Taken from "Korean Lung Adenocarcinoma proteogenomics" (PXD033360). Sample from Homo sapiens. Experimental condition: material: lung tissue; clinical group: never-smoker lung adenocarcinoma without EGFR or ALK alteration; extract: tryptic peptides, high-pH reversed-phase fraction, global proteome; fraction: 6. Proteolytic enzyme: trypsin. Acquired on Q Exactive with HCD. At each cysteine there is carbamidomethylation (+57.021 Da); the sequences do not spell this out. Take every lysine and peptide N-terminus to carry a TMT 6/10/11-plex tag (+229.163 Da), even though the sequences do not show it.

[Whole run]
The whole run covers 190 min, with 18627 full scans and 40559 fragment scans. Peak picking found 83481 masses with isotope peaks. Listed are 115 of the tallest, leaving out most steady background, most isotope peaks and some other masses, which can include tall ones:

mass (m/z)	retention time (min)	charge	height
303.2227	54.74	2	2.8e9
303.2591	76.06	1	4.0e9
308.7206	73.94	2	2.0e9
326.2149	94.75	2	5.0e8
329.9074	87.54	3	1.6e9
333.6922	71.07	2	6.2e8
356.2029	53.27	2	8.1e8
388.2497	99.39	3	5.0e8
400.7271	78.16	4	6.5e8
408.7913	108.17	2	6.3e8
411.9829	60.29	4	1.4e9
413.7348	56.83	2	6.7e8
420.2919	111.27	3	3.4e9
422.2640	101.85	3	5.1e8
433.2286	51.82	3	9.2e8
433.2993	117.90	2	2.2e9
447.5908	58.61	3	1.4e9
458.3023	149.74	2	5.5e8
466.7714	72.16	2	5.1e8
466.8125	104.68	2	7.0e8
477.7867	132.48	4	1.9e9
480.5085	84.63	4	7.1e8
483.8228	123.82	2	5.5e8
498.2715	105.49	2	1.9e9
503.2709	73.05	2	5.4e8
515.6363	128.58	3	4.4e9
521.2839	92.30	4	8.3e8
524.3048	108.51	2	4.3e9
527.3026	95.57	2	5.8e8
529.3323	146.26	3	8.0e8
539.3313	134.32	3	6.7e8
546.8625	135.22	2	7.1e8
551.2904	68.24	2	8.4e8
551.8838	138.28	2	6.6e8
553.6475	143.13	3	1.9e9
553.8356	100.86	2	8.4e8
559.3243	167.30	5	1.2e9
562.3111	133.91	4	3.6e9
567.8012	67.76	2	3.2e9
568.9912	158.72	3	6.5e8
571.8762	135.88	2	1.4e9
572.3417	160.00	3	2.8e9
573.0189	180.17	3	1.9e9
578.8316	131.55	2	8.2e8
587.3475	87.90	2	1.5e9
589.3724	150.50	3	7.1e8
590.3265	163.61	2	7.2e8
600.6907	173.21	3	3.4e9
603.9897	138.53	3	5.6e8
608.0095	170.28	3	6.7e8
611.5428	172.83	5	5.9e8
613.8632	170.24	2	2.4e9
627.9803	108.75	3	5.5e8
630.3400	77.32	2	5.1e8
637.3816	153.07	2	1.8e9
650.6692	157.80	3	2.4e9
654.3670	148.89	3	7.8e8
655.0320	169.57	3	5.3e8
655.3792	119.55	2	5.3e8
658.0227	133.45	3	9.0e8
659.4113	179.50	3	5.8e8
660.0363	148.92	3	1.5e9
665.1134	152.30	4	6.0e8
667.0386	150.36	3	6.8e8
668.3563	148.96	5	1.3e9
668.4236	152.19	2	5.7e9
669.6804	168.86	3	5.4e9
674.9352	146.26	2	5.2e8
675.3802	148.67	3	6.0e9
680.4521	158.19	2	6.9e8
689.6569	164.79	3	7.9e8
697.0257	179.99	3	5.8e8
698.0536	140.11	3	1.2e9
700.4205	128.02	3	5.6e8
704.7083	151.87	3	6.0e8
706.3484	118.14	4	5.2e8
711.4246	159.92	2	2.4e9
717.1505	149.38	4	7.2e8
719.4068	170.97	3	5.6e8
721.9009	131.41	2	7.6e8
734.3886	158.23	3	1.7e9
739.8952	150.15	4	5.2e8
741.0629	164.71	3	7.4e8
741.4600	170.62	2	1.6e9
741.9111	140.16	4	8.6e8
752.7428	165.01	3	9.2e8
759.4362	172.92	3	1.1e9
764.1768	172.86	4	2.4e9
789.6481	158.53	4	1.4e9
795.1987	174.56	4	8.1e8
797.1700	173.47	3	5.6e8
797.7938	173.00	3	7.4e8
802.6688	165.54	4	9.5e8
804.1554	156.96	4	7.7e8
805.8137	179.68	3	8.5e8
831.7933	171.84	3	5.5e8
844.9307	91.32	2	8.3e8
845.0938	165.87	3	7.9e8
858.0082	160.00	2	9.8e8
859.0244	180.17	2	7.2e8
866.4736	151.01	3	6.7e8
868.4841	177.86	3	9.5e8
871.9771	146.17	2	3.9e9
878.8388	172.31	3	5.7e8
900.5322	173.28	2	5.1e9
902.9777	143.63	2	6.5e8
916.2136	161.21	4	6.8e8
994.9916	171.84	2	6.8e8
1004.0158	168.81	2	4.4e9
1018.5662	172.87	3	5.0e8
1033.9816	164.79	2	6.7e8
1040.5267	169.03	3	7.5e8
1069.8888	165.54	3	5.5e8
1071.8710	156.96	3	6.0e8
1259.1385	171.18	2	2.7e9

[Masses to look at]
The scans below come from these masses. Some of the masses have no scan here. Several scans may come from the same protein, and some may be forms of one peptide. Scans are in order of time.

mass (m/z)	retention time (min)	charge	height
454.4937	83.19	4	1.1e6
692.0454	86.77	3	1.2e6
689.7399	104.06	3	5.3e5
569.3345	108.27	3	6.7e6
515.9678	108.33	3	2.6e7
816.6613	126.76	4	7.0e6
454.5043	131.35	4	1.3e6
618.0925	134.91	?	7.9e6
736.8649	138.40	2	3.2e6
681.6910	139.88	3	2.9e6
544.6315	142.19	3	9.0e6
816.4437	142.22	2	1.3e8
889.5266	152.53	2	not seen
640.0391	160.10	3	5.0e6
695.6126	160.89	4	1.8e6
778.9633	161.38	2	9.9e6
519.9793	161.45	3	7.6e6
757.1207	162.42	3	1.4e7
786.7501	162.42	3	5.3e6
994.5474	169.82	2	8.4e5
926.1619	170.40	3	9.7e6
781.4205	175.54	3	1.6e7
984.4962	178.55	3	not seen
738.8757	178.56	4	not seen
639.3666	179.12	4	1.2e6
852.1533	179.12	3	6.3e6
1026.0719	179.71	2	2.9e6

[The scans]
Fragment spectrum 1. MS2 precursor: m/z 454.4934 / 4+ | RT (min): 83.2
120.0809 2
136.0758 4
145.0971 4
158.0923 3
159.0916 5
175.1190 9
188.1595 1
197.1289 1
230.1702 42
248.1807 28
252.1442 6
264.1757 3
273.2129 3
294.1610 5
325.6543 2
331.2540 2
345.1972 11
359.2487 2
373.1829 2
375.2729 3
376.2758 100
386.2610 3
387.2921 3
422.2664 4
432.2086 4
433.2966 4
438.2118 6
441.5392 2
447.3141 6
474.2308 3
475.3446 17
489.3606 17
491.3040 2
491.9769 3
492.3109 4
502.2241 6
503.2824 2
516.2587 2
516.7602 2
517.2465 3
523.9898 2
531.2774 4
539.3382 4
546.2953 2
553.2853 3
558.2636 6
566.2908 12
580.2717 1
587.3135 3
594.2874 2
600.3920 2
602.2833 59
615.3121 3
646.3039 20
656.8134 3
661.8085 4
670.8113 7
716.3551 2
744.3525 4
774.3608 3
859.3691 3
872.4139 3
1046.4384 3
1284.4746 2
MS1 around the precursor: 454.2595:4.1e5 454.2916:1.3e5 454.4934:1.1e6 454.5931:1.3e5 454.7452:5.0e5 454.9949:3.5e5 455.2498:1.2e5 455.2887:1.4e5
Ions assigned: 159.0916 = immonium W; 230.1702 = tag ion; 345.1972 = b1; 359.2487 = y1-17; 376.2758 = y1; 475.3446 = y2; 503.2824 = a2; 516.2587 = b6^2+; 516.7602 = b6^2+ M+1; 531.2774 = b2; 602.2833 = b8^2+; 646.3039 = b3; 661.8085 = b9-18^2+; 670.8113 = b9^2+; 774.3608 = b4
Putative peptide: DWDQTRGDHVK
Reliability: firm, 99%
From: Tyrosine-protein kinase Fgr (FGR, P09769)

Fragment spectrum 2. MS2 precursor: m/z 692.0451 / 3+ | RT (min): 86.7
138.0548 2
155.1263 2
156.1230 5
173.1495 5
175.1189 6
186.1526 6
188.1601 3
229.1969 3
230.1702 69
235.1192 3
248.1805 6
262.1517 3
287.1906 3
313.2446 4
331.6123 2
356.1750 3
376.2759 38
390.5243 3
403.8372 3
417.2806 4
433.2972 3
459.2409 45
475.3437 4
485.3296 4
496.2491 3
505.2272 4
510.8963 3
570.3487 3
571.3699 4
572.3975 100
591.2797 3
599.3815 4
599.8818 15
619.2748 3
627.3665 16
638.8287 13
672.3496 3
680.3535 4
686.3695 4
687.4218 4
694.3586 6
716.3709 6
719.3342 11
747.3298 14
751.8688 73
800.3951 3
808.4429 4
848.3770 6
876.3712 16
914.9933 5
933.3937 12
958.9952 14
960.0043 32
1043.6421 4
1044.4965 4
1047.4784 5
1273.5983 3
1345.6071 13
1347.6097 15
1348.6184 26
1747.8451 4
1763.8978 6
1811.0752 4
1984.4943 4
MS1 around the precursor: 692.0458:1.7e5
Ions assigned: 230.1702 = tag ion; 287.1906 = b1; 376.2759 = y1; 459.2409 = b3; 475.3437 = y2; 570.3487 = internal PKD; 571.3699 = y6^2+; 572.3975 = y3; 591.2797 = a4; 599.8818 = y7^2+; 619.2748 = b4; 627.3665 = internal GPKD; 686.3695 = precursor-17^3+; 687.4218 = y4; 694.3586 = b9^2+; 719.3342 = a5; 747.3298 = b5; 751.8688 = b10^2+; 800.3951 = b11^2+; 808.4429 = y10^2+; 848.3770 = a6; 876.3712 = b6; 933.3937 = b7
Putative peptide: GGDCQEGPKDPVK
Reliability: firm, 99%
From: EMILIN-2 (EMILIN2, Q9BXX0)

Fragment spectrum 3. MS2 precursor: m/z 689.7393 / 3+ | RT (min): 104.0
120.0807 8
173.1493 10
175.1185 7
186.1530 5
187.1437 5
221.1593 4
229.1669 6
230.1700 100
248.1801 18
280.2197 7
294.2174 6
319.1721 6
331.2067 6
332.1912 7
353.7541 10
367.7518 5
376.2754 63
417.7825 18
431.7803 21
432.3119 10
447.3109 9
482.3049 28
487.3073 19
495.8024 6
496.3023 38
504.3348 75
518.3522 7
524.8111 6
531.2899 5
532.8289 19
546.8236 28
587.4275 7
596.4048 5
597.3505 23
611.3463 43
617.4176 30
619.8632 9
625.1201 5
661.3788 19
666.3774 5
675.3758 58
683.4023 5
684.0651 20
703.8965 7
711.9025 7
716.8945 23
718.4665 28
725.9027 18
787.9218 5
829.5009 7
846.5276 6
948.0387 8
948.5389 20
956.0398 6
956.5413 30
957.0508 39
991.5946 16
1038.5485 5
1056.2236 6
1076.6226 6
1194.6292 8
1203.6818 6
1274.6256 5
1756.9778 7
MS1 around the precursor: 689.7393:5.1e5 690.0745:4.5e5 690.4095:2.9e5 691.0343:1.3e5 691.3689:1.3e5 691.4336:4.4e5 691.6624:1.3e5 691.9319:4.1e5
Ions assigned: 120.0807 = immonium F; 230.1700 = tag ion; 294.2174 = b1^2+; 367.7518 = b2^2+; 376.2754 = y1; 431.7803 = b3^2+; 487.3073 = y2-17; 496.3023 = b4^2+; 504.3348 = y2; 546.8236 = b5^2+; 587.4275 = b1; 611.3463 = b6^2+; 617.4176 = y3; 666.3774 = b7-18^2+; 675.3758 = b7^2+; 684.0651 = precursor-17^3+; 716.8945 = b8-18^2+; 718.4665 = y4; 725.9027 = b8^2+; 829.5009 = y5-17; 846.5276 = y5; 991.5946 = b4; 1076.6226 = y7; 1203.6818 = b6-18
Putative peptide: KFQETEQTIQK
Reliability: firm, 99%
From: EMILIN-2 (EMILIN2, Q9BXX0)

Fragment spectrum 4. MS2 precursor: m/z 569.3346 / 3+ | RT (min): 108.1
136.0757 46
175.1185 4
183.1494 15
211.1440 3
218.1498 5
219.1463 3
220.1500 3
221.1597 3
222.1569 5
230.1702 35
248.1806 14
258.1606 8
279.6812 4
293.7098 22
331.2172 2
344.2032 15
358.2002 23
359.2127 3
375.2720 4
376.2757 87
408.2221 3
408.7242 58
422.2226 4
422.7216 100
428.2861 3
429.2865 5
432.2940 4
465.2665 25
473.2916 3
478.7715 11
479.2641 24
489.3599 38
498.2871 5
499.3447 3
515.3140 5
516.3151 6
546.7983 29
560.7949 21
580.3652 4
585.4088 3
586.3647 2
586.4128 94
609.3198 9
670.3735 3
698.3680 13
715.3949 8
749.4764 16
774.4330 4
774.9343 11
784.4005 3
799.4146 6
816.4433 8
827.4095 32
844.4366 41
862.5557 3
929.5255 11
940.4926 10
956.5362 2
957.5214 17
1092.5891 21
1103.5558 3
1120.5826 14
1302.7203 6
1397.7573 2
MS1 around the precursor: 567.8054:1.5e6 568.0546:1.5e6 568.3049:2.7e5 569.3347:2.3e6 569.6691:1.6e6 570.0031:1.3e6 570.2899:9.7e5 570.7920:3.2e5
Ions assigned: 136.0757 = immonium Y; 183.1494 = internal PI-28; 211.1440 = internal PI; 230.1702 = tag ion; 258.1606 = b2^2+; 293.7098 = y3^2+; 331.2172 = a1; 358.2002 = b4^2+; 359.2127 = b1; 376.2757 = y1; 422.7216 = b5^2+; 479.2641 = b6^2+; 489.3599 = y2; 498.2871 = b2-17; 515.3140 = b2; 560.7949 = b7^2+; 586.4128 = y3; 609.3198 = b8^2+; 698.3680 = b4-17; 715.3949 = b4; 749.4764 = y4; 816.4433 = a5; 827.4095 = b5-17; 844.4366 = b5; 862.5557 = y5; 929.5255 = a6; 940.4926 = b6-17; 957.5214 = b6; 1092.5891 = a7; 1103.5558 = b7-17; 1120.5826 = b7
Putative peptide: ERAEEIYPIK
Reliability: firm, 99%
From: Caspase-4 (CASP4, P49662)

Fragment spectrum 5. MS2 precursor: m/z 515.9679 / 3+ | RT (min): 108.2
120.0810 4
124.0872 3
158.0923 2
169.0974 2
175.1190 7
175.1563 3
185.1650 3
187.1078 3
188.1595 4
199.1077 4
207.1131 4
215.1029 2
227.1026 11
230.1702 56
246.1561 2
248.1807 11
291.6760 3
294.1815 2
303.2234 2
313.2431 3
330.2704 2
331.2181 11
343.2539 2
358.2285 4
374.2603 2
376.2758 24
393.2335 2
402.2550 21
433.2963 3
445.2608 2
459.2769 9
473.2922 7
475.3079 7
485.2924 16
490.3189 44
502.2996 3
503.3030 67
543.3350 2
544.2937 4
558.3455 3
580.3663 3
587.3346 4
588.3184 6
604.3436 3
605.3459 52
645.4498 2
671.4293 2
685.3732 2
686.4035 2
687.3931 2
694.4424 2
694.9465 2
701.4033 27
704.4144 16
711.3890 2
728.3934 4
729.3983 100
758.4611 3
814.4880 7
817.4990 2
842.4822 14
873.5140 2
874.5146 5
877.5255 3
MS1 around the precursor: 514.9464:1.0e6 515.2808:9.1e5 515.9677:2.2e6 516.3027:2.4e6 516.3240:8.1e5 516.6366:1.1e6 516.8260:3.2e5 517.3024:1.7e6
Ions assigned: 187.1078 = internal VD-28; 199.1077 = internal TP; 215.1029 = internal VD; 227.1026 = internal PE; 230.1702 = tag ion; 303.2234 = a1; 331.2181 = b1; 374.2603 = a2; 376.2758 = y1; 402.2550 = b2; 473.2922 = y2-17; 475.3079 = a3; 485.2924 = b3-18; 490.3189 = y2; 503.3030 = b3; 587.3346 = y3-18; 588.3184 = y3-17; 605.3459 = y3; 686.4035 = y4-18; 687.3931 = y4-17; 701.4033 = a5; 704.4144 = y4; 711.3890 = b5-18; 729.3983 = b5; 814.4880 = a6; 817.4990 = y5; 842.4822 = b6
Putative peptide: TATPEIVDNK
Reliability: firm, 99%
From: Filamin-B (FLNB, O75369)

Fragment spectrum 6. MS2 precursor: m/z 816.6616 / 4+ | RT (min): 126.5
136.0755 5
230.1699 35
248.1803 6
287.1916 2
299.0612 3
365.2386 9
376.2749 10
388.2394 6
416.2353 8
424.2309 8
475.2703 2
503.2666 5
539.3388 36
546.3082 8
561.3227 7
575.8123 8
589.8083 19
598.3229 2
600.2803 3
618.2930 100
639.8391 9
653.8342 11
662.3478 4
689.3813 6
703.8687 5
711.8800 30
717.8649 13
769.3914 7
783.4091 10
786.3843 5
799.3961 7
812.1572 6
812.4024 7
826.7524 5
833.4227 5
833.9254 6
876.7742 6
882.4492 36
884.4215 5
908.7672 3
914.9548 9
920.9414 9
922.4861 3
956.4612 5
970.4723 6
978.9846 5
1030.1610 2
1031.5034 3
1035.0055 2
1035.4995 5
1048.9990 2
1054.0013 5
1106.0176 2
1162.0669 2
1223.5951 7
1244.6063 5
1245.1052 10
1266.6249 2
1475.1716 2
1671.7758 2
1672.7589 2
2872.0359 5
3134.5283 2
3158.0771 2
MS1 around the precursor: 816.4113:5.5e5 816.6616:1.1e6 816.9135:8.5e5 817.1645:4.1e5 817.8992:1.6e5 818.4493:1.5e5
Ions assigned: none made
Putative peptide: no reliable match

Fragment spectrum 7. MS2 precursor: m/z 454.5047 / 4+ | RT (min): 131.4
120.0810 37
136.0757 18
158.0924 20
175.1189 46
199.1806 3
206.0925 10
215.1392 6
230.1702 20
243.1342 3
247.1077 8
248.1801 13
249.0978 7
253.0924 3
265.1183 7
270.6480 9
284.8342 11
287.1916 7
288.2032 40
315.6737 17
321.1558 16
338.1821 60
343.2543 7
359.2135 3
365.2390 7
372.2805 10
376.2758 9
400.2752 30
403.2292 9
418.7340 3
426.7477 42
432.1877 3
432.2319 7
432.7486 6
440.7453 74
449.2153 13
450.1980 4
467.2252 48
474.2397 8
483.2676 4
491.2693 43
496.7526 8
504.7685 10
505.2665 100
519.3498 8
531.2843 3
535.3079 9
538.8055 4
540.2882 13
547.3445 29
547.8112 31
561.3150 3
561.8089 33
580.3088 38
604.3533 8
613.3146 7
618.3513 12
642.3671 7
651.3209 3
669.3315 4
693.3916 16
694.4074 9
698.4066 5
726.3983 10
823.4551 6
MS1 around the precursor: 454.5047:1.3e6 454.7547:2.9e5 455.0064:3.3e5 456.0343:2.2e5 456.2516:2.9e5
Ions assigned: 136.0757 = immonium Y; 158.0924 = y1-17; 175.1189 = y1; 215.1392 = internal EL-28; 230.1702 = tag ion; 243.1342 = internal EL; 315.6737 = b3^2+; 321.1558 = y2-17; 338.1821 = y2; 359.2135 = b1; 432.2319 = b5-17^2+; 440.7453 = b5^2+; 449.2153 = y3-18; 450.1980 = y3-17; 467.2252 = y3; 474.2397 = b2; 496.7526 = b6-17^2+; 505.2665 = b6^2+; 561.8089 = b7^2+; 580.3088 = y4; 613.3146 = b3-17; 618.3513 = b8^2+; 693.3916 = y5; 726.3983 = b4-17
Putative peptide: EDRLHELLIEYR
Reliability: firm, 99%
From: Phospholipid-transporting ATPase IG (ATP11C, Q8NB49)
Likely co-fragmented peptide: GLFFEHDLR, charge 3, m/z 454.92; its peaks: 288.2032 = y2; 400.2752 = b2; 403.2292 = y3; 540.2882 = y4; 547.3445 = b3; 669.3315 = y5; 694.4074 = b4; 823.4551 = b5

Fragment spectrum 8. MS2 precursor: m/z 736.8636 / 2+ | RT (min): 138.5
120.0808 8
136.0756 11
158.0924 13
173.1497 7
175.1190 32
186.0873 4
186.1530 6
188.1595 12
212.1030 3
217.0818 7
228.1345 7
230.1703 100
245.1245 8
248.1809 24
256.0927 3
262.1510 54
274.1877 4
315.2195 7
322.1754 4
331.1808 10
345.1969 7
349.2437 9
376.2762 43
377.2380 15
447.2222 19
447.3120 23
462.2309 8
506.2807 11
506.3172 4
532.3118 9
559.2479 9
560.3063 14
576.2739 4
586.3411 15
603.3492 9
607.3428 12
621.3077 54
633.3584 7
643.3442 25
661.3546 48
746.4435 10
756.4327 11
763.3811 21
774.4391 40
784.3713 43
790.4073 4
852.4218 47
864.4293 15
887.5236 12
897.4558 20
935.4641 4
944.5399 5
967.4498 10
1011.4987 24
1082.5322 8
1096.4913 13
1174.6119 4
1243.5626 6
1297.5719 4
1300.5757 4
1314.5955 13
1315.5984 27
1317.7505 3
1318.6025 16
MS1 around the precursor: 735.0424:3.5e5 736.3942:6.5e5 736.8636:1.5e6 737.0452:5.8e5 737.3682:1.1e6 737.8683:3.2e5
Ions assigned: 120.0808 = immonium F; 136.0756 = immonium Y; 158.0924 = y1-17; 175.1190 = y1; 230.1703 = tag ion; 245.1245 = y2-17; 262.1510 = y2; 349.2437 = a1; 377.2380 = b1; 462.2309 = y4; 506.2807 = b2; 559.2479 = y5-17; 576.2739 = y5; 621.3077 = b3; 784.3713 = b4; 852.4218 = y7; 897.4558 = b5; 967.4498 = y8; 1011.4987 = b6; 1082.5322 = b7; 1096.4913 = y9
Putative peptide: FEDYLNAESR
Reliability: firm, 99%
From: Septin-7 (SEPTIN7, Q16181)

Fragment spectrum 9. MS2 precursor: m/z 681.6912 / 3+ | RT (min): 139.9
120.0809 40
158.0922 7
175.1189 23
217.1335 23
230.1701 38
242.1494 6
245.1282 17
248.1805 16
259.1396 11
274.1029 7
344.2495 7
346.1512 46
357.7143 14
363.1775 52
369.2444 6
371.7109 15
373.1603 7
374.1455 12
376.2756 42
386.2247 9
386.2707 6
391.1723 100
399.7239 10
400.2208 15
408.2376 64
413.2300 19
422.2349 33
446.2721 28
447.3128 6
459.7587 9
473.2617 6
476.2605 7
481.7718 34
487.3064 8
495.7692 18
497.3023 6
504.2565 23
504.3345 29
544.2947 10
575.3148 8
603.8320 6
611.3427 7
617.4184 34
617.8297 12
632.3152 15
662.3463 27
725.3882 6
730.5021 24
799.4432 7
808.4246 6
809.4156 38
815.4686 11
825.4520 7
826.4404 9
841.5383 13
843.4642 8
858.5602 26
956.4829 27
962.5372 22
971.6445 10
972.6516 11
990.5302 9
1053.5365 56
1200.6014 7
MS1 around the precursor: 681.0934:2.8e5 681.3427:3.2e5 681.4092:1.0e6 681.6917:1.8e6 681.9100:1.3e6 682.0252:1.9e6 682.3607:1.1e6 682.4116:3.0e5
Ions assigned: 120.0809 = immonium F; 158.0922 = y1-17; 175.1189 = y1; 230.1701 = tag ion; 259.1396 = y2-17; 274.1029 = internal SEG; 371.7109 = b4^2+; 386.2707 = b1; 413.2300 = b5-18^2+; 422.2349 = b5^2+; 446.2721 = y4; 495.7692 = b6^2+; 497.3023 = b2-17; 544.2947 = b7^2+; 575.3148 = y5; 611.3427 = b3-17; 617.8297 = b8^2+; 662.3463 = y6; 725.3882 = b4-17; 809.4156 = y7; 815.4686 = a5; 825.4520 = b5-18; 826.4404 = b5-17; 843.4642 = b5; 956.4829 = y8; 962.5372 = a6; 990.5302 = b6; 1053.5365 = y9; 1200.6014 = y10
Putative peptide: RQNNTFPFFSEGITR
Reliability: firm, 99%
From: TBC1 domain family member 2A (TBC1D2, Q9BYX2)

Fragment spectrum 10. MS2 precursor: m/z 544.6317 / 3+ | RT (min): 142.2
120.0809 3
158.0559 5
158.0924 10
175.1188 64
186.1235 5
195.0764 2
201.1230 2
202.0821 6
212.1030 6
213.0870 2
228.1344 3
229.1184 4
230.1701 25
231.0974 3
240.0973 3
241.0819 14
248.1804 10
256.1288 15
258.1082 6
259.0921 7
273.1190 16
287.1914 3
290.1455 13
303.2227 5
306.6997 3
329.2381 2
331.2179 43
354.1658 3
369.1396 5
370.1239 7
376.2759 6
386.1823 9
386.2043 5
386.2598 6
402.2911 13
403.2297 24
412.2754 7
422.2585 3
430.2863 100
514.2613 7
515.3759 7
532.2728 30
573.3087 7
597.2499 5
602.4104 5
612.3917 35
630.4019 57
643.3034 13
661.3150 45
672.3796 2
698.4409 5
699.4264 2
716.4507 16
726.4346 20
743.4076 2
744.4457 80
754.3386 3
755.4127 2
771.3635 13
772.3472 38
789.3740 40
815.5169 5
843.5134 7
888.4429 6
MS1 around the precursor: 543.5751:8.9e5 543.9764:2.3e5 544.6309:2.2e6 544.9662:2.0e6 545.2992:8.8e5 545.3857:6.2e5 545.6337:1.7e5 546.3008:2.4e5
Ions assigned: 158.0924 = y1-17; 175.1188 = y1; 201.1230 = internal LS; 202.0821 = internal SN; 228.1344 = internal VQ; 229.1184 = internal LD; 230.1701 = tag ion; 231.0974 = internal EE-28; 240.0973 = internal QE-18; 241.0819 = internal EE-18; 258.1082 = internal QE; 259.0921 = internal EE; 273.1190 = y2-17; 290.1455 = y2; 303.2227 = a1; 331.2179 = b1; 386.1823 = y6-18^2+; 386.2043 = y3-17; 402.2911 = a2; 403.2297 = y3; 412.2754 = b2-18; 430.2863 = b2; 514.2613 = y4-18; 515.3759 = a3; 532.2728 = y4; 602.4104 = a4; 612.3917 = b4-18; 630.4019 = b4; 643.3034 = y5-18; 661.3150 = y5; 716.4507 = a5; 726.4346 = b5-18; 744.4457 = b5; 771.3635 = y6-18; 772.3472 = y6-17; 789.3740 = y6; 815.5169 = a6; 843.5134 = b6; 888.4429 = y7
Putative peptide: TVLSNVQEELDR
Reliability: firm, 99%
From: Cytoplasmic dynein 1 light intermediate chain 2 (DYNC1LI2, O43237)

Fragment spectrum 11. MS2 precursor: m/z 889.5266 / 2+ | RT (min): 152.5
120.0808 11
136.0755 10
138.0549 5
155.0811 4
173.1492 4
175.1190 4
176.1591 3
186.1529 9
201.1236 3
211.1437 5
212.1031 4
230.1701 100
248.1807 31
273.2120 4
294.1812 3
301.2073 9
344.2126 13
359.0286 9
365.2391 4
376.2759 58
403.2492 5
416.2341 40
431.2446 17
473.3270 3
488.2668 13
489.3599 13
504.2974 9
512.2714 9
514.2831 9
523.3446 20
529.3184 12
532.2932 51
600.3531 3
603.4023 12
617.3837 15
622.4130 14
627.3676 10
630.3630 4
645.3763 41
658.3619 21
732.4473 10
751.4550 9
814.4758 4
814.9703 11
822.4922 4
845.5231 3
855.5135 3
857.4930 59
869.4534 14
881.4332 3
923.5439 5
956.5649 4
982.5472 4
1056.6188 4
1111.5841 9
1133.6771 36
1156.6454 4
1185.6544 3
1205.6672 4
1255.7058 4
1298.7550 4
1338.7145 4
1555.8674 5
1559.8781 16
Ions assigned: none made
Putative peptide: not identified

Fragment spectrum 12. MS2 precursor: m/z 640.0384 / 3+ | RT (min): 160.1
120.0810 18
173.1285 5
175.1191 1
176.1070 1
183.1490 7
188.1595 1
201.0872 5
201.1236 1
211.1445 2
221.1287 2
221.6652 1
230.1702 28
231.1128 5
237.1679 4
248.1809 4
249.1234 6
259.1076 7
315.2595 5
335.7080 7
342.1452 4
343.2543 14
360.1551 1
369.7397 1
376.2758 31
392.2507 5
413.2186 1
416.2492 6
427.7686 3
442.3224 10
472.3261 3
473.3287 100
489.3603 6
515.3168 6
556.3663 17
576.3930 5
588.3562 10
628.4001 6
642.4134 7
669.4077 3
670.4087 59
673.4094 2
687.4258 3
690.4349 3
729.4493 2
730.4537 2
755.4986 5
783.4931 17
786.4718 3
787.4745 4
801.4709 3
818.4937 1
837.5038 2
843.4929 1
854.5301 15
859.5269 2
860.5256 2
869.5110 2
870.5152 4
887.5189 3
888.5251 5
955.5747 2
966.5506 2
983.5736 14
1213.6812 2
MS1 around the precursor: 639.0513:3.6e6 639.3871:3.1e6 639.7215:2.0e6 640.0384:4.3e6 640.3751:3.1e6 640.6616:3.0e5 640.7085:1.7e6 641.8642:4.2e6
Ions assigned: 120.0810 = immonium F; 173.1285 = internal TV-28; 201.0872 = internal AE; 201.1236 = internal TV; 221.1287 = internal FT-28; 230.1702 = tag ion; 231.1128 = internal FT-18; 237.1679 = y2^2+; 249.1234 = internal FT; 315.2595 = a1; 343.2543 = b1; 376.2758 = y1; 442.3224 = b2; 473.3287 = y2; 556.3663 = b3; 588.3562 = y3; 642.4134 = a4; 669.4077 = y4-18; 670.4087 = b4; 687.4258 = y4; 755.4986 = a5; 783.4931 = b5; 837.5038 = b6-17; 854.5301 = b6; 955.5747 = a7; 966.5506 = b7-17; 983.5736 = b7; 1213.6812 = b9-18
Putative peptide: IVNNLAEFTVDPK
Reliability: firm, 99%
From: Filamin-B (FLNB, O75369)

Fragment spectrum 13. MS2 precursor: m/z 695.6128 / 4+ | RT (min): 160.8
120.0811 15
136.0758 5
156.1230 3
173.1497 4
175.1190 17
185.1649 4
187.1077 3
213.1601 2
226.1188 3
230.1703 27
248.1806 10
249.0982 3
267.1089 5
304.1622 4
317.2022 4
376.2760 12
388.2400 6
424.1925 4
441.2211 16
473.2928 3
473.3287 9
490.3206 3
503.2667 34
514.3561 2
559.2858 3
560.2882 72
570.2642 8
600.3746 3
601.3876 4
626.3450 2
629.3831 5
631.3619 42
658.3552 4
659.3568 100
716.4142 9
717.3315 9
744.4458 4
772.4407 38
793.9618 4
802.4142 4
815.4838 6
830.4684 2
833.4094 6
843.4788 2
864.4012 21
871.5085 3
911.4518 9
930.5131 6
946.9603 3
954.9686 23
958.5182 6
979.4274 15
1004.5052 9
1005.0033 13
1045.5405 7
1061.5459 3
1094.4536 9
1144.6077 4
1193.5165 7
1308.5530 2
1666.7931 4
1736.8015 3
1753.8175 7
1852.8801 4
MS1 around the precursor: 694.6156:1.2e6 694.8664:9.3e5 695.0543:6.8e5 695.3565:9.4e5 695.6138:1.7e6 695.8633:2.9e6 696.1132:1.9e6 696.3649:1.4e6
Ions assigned: 120.0811 = immonium F; 175.1190 = y1; 185.1649 = internal VI-28; 187.1077 = internal VS; 213.1601 = internal VI; 230.1703 = tag ion; 249.0982 = internal EH-18; 267.1089 = internal EH; 304.1622 = y2; 317.2022 = b1; 388.2400 = b2; 424.1925 = y3-17; 441.2211 = y3; 473.2928 = internal KD; 503.2667 = b3; 514.3561 = internal GVK; 560.2882 = b4; 570.2642 = y4; 601.3876 = internal SGVK; 629.3831 = internal GVKD; 631.3619 = a5; 659.3568 = b5; 717.3315 = y5; 744.4458 = a6; 772.4407 = b6; 793.9618 = b12^2+; 833.4094 = y11^2+; 864.4012 = y6; 871.5085 = b7; 911.4518 = y13^2+; 954.9686 = y14^2+; 958.5182 = b15^2+; 979.4274 = y7; 1004.5052 = y15^2+; 1005.0033 = y15^2+ M+1; 1094.4536 = y8; 1193.5165 = y9; 1308.5530 = y10
Putative peptide: SADGVIVSGVKDVDDFFEHER
Reliability: firm, 99%
From: Sorting nexin-6 (SNX6, Q9UNH7)

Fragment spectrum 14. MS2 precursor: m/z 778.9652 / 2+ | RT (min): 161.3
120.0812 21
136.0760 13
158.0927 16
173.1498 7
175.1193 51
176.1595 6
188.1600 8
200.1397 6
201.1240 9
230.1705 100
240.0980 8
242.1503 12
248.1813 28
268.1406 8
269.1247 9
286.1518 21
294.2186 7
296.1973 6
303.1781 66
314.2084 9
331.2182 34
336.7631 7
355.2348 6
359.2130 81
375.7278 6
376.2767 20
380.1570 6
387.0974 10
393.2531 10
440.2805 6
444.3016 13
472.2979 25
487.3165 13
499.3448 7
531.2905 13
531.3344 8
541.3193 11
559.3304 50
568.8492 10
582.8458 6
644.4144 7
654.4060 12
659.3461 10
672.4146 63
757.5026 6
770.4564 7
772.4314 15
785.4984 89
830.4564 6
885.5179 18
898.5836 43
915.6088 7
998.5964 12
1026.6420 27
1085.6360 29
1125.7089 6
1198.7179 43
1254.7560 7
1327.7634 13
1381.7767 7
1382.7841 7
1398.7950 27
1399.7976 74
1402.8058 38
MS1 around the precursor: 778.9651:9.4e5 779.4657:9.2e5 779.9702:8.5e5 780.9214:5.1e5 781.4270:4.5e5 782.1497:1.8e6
Ions assigned: 158.0927 = y1-17; 175.1193 = y1; 201.1240 = internal LS; 230.1705 = tag ion; 242.1503 = internal LQ; 286.1518 = y2-17; 296.1973 = internal LSL-18; 303.1781 = y2; 314.2084 = internal LSL; 331.2182 = a1; 355.2348 = internal LLQ; 359.2130 = b1; 444.3016 = a2; 472.2979 = b2; 531.2905 = y4; 531.3344 = a3; 541.3193 = b3-18; 559.3304 = b3; 654.4060 = b4-18; 659.3461 = y5; 672.4146 = b4; 757.5026 = a5; 770.4564 = precursor-17^2+; 772.4314 = y6; 785.4984 = b5; 885.5179 = y7; 898.5836 = b6; 998.5964 = y8; 1026.6420 = b7; 1085.6360 = y9; 1125.7089 = b8; 1198.7179 = y10; 1254.7560 = b9
Putative peptide: ELSLLLQVEQR
Reliability: firm, 99%
From: Mixed lineage kinase domain-like protein (MLKL, Q8NB16)

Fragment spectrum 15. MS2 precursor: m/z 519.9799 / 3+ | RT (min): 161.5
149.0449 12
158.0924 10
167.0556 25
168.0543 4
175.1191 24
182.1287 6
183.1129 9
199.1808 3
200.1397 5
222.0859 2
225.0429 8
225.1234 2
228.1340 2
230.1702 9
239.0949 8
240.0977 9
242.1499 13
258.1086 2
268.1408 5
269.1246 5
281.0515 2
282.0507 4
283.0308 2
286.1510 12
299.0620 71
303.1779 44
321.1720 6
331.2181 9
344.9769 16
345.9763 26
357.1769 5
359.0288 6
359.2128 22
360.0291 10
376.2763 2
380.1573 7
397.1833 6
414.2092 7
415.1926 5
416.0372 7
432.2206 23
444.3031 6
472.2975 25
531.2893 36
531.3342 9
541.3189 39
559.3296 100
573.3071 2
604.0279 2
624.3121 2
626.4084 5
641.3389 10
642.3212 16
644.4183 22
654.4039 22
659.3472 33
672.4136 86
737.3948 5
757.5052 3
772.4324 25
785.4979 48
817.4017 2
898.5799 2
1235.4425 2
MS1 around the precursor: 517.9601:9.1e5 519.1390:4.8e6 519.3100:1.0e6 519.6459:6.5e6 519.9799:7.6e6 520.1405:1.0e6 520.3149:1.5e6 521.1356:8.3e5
Ions assigned: 158.0924 = y1-17; 175.1191 = y1; 200.1397 = internal QV-28; 228.1340 = internal QV; 230.1702 = tag ion; 240.0977 = internal EQ-18; 242.1499 = internal LQ; 258.1086 = internal EQ; 286.1510 = y2-17; 303.1779 = y2; 321.1720 = y5-18^2+; 331.2181 = a1; 357.1769 = internal QVE; 359.2128 = b1; 414.2092 = y3-18; 415.1926 = y3-17; 432.2206 = y3; 444.3031 = a2; 472.2975 = b2; 531.2893 = y4; 531.3342 = a3; 541.3189 = b3-18; 559.3296 = b3; 641.3389 = y5-18; 642.3212 = y5-17; 644.4183 = a4; 654.4039 = b4-18; 659.3472 = y5; 672.4136 = b4; 757.5052 = a5; 772.4324 = y6; 785.4979 = b5; 898.5799 = b6
Putative peptide: ELSLLLQVEQR at M+1
Reliability: firm, 99%
From: Mixed lineage kinase domain-like protein (MLKL, Q8NB16)

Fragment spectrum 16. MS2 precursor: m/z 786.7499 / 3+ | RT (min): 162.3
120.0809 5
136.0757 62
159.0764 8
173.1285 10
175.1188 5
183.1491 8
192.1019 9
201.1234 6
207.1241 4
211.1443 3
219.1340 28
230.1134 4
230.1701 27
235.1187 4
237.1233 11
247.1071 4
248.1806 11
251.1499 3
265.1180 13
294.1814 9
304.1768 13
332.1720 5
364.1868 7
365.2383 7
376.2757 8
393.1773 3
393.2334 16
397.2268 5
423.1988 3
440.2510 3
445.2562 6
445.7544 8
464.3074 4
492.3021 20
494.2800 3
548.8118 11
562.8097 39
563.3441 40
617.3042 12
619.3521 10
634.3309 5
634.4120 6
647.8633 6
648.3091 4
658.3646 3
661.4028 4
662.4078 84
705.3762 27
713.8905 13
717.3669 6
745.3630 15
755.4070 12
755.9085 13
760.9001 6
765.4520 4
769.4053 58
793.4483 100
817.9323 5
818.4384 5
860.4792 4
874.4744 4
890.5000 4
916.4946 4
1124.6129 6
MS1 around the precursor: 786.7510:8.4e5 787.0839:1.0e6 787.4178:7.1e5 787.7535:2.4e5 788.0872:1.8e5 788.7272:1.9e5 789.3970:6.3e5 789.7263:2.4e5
Ions assigned: 136.0757 = immonium Y; 159.0764 = internal TG; 183.1491 = internal PL-28; 201.1234 = y2-18; 207.1241 = internal PH-28; 211.1443 = internal PL; 219.1340 = y2; 230.1134 = internal TGA; 230.1701 = tag ion; 235.1187 = internal PH; 237.1233 = internal YT-28; 247.1071 = internal YT-18; 251.1499 = internal HI; 265.1180 = internal YT; 332.1720 = internal PPH; 364.1868 = y3-18; 365.2383 = a1; 393.1773 = internal TGAY; 393.2334 = b1; 423.1988 = internal HIGD; 440.2510 = internal QPLT; 445.2562 = internal PPHI; 464.3074 = a2; 492.3021 = b2; 562.8097 = b8^2+; 563.3441 = b3; 617.3042 = internal PPHIGD; 619.3521 = b9^2+; 634.4120 = a4; 647.8633 = b10^2+; 648.3091 = internal PHIGDQ; 662.4078 = b4; 705.3762 = b11^2+; 765.4520 = a5; 769.4053 = b12^2+; 793.4483 = b5; 817.9323 = b13^2+; 818.4384 = b13^2+ M+1; 874.4744 = b14^2+; 890.5000 = b6; 1124.6129 = b8
Putative peptide: YVAVMPPHIGDQPLTGAYTV
Reliability: firm, 99%
From: Flavin reductase (NADPH) (BLVRB, P30043)

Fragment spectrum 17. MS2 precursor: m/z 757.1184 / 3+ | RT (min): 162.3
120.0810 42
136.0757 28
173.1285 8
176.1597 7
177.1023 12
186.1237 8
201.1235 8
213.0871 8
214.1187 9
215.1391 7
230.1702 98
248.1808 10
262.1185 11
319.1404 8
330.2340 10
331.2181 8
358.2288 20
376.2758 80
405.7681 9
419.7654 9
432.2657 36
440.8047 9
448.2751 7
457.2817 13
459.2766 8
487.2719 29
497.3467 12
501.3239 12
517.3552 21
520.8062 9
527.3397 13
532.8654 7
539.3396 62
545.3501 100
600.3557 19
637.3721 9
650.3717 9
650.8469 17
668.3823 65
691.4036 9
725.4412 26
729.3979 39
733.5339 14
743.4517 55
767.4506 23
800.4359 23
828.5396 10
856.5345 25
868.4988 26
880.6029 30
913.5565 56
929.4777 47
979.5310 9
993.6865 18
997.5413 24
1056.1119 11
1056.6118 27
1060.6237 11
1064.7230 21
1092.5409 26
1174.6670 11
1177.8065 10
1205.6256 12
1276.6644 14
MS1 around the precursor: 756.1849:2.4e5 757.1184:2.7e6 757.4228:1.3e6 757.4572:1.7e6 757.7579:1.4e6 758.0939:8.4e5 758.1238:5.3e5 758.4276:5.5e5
Ions assigned: 120.0810 = immonium F; 136.0757 = immonium Y; 230.1702 = tag ion; 330.2340 = a1; 358.2288 = b1; 376.2758 = y1; 440.8047 = y3^2+; 459.2766 = a2; 487.2719 = b2; 497.3467 = y4^2+; 532.8654 = y5^2+; 600.3557 = b3; 729.3979 = b4; 733.5339 = y2; 800.4359 = b5; 880.6029 = y3; 929.4777 = b6; 993.6865 = y4; 1064.7230 = y5; 1092.5409 = b7; 1177.8065 = y6; 1205.6256 = b8; 1276.6644 = b9
Putative peptide: QELEAEYLAIFKK
Reliability: firm, 99%
From: Sorting nexin-6 (SNX6, Q9UNH7) (or a close relative)

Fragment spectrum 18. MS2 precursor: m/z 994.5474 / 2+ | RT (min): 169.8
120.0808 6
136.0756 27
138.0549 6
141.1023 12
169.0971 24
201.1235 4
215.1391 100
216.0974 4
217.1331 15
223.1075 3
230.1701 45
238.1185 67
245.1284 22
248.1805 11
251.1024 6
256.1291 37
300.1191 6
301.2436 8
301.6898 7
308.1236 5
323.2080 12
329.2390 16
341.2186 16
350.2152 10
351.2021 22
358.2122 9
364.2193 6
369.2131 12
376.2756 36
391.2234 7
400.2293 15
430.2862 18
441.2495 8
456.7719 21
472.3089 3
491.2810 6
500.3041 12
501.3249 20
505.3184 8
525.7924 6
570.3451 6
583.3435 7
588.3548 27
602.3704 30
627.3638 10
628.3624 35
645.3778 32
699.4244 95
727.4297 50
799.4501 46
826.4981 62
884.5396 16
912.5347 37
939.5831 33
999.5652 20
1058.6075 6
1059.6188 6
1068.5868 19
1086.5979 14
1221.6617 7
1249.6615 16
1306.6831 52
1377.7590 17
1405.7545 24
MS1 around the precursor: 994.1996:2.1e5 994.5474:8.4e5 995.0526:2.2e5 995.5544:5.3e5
Ions assigned: 136.0756 = immonium Y; 215.1391 = y2; 216.0974 = internal ASG; 230.1701 = tag ion; 238.1185 = internal PAS-18; 256.1291 = internal PAS; 301.2436 = a1; 308.1236 = internal SYG; 329.2390 = b1; 369.2131 = internal PASL; 430.2862 = b2; 501.3249 = b3; 570.3451 = b4-18; 583.3435 = y6; 588.3548 = b4; 627.3638 = b5-18; 645.3778 = b5; 799.4501 = b7; 884.5396 = a8; 912.5347 = b8; 999.5652 = b9; 1058.6075 = a10; 1059.6188 = a10 M+1; 1068.5868 = b10-18; 1086.5979 = b10; 1221.6617 = a11; 1249.6615 = b11; 1306.6831 = b12; 1377.7590 = a13; 1405.7545 = b13
Putative peptide: VTASGPGLSSYGVPASLPV
Reliability: firm, 99%
From: Filamin-B (FLNB, O75369)

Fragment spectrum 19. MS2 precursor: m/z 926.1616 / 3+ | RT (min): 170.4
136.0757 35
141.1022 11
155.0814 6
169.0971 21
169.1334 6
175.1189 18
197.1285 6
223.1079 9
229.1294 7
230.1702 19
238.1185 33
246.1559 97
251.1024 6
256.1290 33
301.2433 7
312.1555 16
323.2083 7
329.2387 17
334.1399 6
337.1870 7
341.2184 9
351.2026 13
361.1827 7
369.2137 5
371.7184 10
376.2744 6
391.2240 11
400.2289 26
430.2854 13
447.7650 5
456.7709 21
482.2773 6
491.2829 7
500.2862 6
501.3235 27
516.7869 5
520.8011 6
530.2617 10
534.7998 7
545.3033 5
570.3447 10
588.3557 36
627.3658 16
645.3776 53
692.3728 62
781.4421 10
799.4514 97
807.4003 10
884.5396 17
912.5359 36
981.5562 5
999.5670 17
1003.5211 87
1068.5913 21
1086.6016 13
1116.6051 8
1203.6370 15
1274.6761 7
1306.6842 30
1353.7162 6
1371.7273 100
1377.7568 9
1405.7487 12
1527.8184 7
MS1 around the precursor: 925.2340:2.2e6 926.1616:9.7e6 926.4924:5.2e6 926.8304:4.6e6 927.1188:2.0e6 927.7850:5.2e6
Relative to scan 18, this peptide measures about 788.38 Da heavier. The peaks in common include that scan's b4, b5, b7, b8, b9, b10, b12 and b13. Moved by the same mass: scan 18's y2 to 1003.5211 (y9 here), y6 to 1371.7273 (y13 here).
Ions assigned: 136.0757 = immonium Y; 141.1022 = internal PA-28; 155.0814 = internal GP; 169.0971 = internal PA; 169.1334 = internal VP-28; 175.1189 = y1; 197.1285 = internal VP; 223.1079 = internal SY-28; 229.1294 = y2-17; 230.1702 = tag ion; 238.1185 = internal PAS-18; 246.1559 = y2; 251.1024 = internal SY; 256.1290 = internal PAS; 301.2433 = a1; 312.1555 = internal PVD; 329.2387 = b1; 334.1399 = internal DFA; 361.1827 = y3; 369.2137 = internal PASL; 430.2854 = b2; 501.3235 = b3; 530.2617 = internal PVDFA; 545.3033 = y5; 570.3447 = b4-18; 588.3557 = b4; 627.3658 = b5-18; 645.3776 = b5; 692.3728 = y6; 781.4421 = b7-18; 799.4514 = b7; 807.4003 = y7; 884.5396 = a8; 912.5359 = b8; 981.5562 = b9-18; 999.5670 = b9; 1003.5211 = y9; 1068.5913 = b10-18; 1086.6016 = b10; 1116.6051 = y10; 1203.6370 = y11; 1274.6761 = y12; 1306.6842 = b12; 1353.7162 = y13-18; 1371.7273 = y13; 1377.7568 = a13; 1405.7487 = b13; 1527.8184 = y15
Putative peptide: VTASGPGLSSYGVPASLPVDFAIDAR
Reliability: firm, 99%
From: Filamin-B (FLNB, O75369)

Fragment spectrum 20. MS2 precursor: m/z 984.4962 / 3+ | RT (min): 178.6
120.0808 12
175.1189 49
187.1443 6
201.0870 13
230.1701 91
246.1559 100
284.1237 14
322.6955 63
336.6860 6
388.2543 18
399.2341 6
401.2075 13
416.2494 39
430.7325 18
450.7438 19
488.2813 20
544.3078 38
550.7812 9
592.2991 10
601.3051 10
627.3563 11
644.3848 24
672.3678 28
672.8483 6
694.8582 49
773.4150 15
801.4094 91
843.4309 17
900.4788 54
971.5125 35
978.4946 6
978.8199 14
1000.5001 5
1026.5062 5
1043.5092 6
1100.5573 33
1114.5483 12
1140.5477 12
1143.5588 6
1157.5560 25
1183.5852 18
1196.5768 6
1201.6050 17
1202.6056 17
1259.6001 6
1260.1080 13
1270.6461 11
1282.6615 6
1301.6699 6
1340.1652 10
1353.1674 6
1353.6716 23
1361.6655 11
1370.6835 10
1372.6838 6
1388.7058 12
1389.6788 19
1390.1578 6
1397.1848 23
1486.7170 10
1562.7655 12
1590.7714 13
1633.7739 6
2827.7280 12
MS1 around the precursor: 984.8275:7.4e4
Ions assigned: 120.0808 = immonium F; 175.1189 = y1; 201.0870 = internal AE; 230.1701 = tag ion; 246.1559 = y2; 322.6955 = y5^2+; 388.2543 = a1; 399.2341 = internal RLE; 416.2494 = b1; 430.7325 = y7^2+; 488.2813 = y4; 544.3078 = b2; 627.3563 = y5-17; 644.3848 = y5; 672.3678 = b3; 694.8582 = y12^2+; 773.4150 = a4; 801.4094 = b4; 843.4309 = y7-17; 900.4788 = b5; 971.5125 = b6; 978.4946 = precursor-17^3+; 1043.5092 = y9-17; 1100.5573 = b7; 1157.5560 = y10-17; 1183.5852 = b8-18; 1201.6050 = b8; 1202.6056 = b8 M+1; 1259.6001 = y22-17^2+; 1260.1080 = y22-17^2+ M+1; 1270.6461 = y11-17; 1282.6615 = b9-18; 1353.1674 = b21^2+; 1353.6716 = b21^2+ M+1; 1388.7058 = y12; 1486.7170 = y13-17; 1562.7655 = b11; 1633.7739 = y14-17
Putative peptide: WQQEVAETVFDTINAETDRLEAR at M+1
Reliability: good, 90%
From: Beta-adrenergic receptor kinase 1 (GRK2, P25098)

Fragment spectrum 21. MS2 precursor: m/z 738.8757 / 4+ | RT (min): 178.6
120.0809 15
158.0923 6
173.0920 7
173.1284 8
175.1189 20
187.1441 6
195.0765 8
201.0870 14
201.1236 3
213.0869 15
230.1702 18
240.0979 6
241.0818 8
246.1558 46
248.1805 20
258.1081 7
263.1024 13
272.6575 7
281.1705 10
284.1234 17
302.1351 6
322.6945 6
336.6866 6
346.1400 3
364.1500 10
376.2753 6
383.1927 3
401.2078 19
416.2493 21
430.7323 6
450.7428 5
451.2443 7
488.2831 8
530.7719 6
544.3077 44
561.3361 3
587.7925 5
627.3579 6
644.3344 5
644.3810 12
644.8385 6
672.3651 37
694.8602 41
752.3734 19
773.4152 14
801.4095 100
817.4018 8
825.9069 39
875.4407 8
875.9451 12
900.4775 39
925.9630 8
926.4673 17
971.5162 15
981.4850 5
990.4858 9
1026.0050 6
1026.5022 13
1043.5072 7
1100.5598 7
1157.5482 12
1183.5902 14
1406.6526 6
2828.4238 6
Ions assigned: 120.0809 = immonium F; 158.0923 = y1-17; 173.0920 = internal AE-28; 173.1284 = internal TV-28; 175.1189 = y1; 201.0870 = internal AE; 201.1236 = internal TV; 230.1702 = tag ion; 240.0979 = internal QE-18; 246.1558 = y2; 258.1081 = internal QE; 263.1024 = internal FD; 284.1234 = internal AET-18; 302.1351 = internal AET; 322.6945 = y5^2+; 346.1400 = internal FDT-18; 364.1500 = internal FDT; 416.2493 = b1; 430.7323 = y7^2+; 488.2831 = y4; 530.7719 = y9^2+; 544.3077 = b2; 587.7925 = y10^2+; 627.3579 = y5-17; 644.3344 = y11^2+; 644.3810 = y5; 644.8385 = y11^2+ M+1; 672.3651 = b3; 694.8602 = y12^2+; 752.3734 = y13^2+; 773.4152 = a4; 801.4095 = b4; 825.9069 = y14^2+; 875.4407 = y15^2+; 875.9451 = y15^2+ M+1; 900.4775 = b5; 925.9630 = y16^2+; 926.4673 = y16^2+ M+1; 971.5162 = b6; 981.4850 = y17-18^2+; 990.4858 = y17^2+; 1026.0050 = y18^2+; 1026.5022 = y18^2+ M+1; 1043.5072 = y9-17; 1100.5598 = b7; 1157.5482 = y10-17; 1183.5902 = b8-18
Putative peptide: WQQEVAETVFDTINAETDRLEAR at M+2
Reliability: firm, 99%
From: Beta-adrenergic receptor kinase 1 (GRK2, P25098)

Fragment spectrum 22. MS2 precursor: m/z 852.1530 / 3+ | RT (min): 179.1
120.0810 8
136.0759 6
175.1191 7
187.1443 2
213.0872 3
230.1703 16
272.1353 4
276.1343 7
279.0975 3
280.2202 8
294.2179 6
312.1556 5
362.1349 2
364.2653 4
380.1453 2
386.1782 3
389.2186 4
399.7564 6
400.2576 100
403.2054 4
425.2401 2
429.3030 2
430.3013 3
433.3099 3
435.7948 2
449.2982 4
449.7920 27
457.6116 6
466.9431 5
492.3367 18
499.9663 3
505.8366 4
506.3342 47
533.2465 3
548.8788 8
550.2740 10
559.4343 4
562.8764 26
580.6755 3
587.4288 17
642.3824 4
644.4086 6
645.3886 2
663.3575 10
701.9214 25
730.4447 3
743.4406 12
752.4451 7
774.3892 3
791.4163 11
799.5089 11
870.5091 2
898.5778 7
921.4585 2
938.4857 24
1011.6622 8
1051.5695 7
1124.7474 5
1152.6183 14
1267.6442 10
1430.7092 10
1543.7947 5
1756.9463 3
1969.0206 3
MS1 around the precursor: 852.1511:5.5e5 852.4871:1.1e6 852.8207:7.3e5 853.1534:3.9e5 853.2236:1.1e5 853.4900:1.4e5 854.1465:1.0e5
Ions assigned: 120.0810 = immonium F; 136.0759 = immonium Y; 175.1191 = y1; 213.0872 = internal PD; 230.1703 = tag ion; 272.1353 = y2-17; 276.1343 = internal FQ; 279.0975 = internal YD; 294.2179 = b1^2+; 312.1556 = internal PDV; 362.1349 = internal YDT-18; 380.1453 = internal YDT; 386.1782 = y3-17; 389.2186 = internal IFQ; 400.2576 = b3^2+; 403.2054 = y3; 425.2401 = internal PDVL; 449.7920 = b4^2+; 506.3342 = b5^2+; 533.2465 = y4-17; 550.2740 = y4; 559.4343 = a1; 562.8764 = b6^2+; 587.4288 = b1; 644.4086 = b7^2+; 663.3575 = y5; 701.9214 = b8^2+; 743.4406 = b9-18^2+; 752.4451 = b9^2+; 774.3892 = y6-17; 791.4163 = y6; 799.5089 = b3; 898.5778 = b4; 921.4585 = y7-17; 938.4857 = y7; 1011.6622 = b5; 1051.5695 = y8; 1124.7474 = b6; 1152.6183 = y9; 1267.6442 = y10; 1430.7092 = y11; 1543.7947 = y12
Putative peptide: KPDVLLYDTIFQIFNNR
Reliability: firm, 99%
From: Caspase-4 (CASP4, P49662) (or a close relative)

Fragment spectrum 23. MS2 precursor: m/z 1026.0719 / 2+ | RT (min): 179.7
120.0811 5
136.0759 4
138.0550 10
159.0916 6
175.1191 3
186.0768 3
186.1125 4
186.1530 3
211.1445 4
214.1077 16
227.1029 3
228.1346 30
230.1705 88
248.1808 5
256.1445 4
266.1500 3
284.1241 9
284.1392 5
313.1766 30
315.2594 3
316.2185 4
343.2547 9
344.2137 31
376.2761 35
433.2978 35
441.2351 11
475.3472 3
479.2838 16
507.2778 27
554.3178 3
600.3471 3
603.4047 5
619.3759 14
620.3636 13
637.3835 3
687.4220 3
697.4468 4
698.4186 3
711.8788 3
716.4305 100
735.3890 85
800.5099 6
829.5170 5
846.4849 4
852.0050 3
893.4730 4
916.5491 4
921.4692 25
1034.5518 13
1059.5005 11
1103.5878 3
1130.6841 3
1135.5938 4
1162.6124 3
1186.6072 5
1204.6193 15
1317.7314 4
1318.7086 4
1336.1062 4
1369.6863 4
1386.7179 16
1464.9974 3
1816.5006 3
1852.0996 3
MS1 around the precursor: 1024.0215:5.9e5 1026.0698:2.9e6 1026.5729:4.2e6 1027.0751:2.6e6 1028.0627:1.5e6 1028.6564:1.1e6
Ions assigned: 136.0759 = immonium Y; 159.0916 = immonium W; 211.1445 = internal IP; 230.1705 = tag ion; 256.1445 = internal PW-28; 284.1392 = internal PW; 316.2185 = a1; 344.2137 = b1; 376.2761 = y1; 433.2978 = y2; 479.2838 = a2; 507.2778 = b2; 619.3759 = y3; 620.3636 = b3; 698.4186 = y4-18; 716.4305 = y4; 735.3890 = b4; 829.5170 = y5; 893.4730 = a5; 916.5491 = y6; 921.4692 = b5; 1034.5518 = b6; 1130.6841 = y8; 1135.5938 = b7; 1204.6193 = b8-18
Putative peptide: NYLDWLTSIPWGK
Reliability: firm, 99%
From: Lon protease homolog, mitochondrial (LONP1, P36776)

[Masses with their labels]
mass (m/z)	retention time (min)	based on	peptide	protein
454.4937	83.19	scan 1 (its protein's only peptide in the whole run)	DWDQTRGDHVK	FGR (rests on one peptide)
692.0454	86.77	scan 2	GGDCQEGPKDPVK	EMILIN2
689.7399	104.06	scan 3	KFQETEQTIQK	EMILIN2
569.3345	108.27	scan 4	ERAEEIYPIK	CASP4
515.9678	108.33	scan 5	TATPEIVDNK	FLNB
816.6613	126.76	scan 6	no label	-
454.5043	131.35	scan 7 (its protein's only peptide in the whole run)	EDRLHELLIEYR	ATP11C (rests on one peptide)
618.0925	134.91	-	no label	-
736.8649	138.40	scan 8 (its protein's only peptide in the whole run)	FEDYLNAESR	SEPTIN7 (rests on one peptide)
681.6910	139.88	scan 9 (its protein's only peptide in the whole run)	RQNNTFPFFSEGITR	TBC1D2 (rests on one peptide)
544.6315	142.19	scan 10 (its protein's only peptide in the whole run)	TVLSNVQEELDR	DYNC1LI2 (rests on one peptide)
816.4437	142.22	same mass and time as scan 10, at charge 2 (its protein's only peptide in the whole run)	TVLSNVQEELDR	DYNC1LI2 (rests on one peptide)
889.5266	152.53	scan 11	no label	-
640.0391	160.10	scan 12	IVNNLAEFTVDPK	FLNB
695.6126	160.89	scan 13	SADGVIVSGVKDVDDFFEHER	SNX6
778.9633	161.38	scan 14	ELSLLLQVEQR	MLKL
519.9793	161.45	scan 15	ELSLLLQVEQR at M+1	MLKL
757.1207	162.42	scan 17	QELEAEYLAIFKK	SNX6 (or a close relative)
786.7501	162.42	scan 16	YVAVMPPHIGDQPLTGAYTV	BLVRB
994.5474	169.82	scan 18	VTASGPGLSSYGVPASLPV	FLNB
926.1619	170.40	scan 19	VTASGPGLSSYGVPASLPVDFAIDAR	FLNB
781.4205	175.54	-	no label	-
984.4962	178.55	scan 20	WQQEVAETVFDTINAETDRLEAR at M+1	GRK2
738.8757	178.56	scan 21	WQQEVAETVFDTINAETDRLEAR at M+2	GRK2
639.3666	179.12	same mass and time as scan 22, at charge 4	KPDVLLYDTIFQIFNNR	CASP4 (or a close relative)
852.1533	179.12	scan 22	KPDVLLYDTIFQIFNNR	CASP4 (or a close relative)
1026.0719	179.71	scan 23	NYLDWLTSIPWGK	LONP1

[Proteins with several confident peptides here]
- Scans 2 and 3: 2 peptides of EMILIN-2 (EMILIN2, Q9BXX0). These scans cover residues 115-127 and 593-603 of its 1053 residues.
- Scans 4 and 22: 2 peptides of Caspase-4 (CASP4, P49662). These scans cover residues 120-129 and 225-241 of its 377 residues. 1 of the peptides could also come from a close relative.
- Scans 5, 12, 18 and 19: 4 peptides of Filamin-B (FLNB, O75369). These scans cover residues 661-673, 1520-1545 and 1771-1780 of its 2602 residues.
- Scans 13 and 17: 2 peptides of Sorting nexin-6 (SNX6, Q9UNH7). These scans cover residues 127-139 and 194-214 of its 406 residues. 1 of the peptides could also come from a close relative.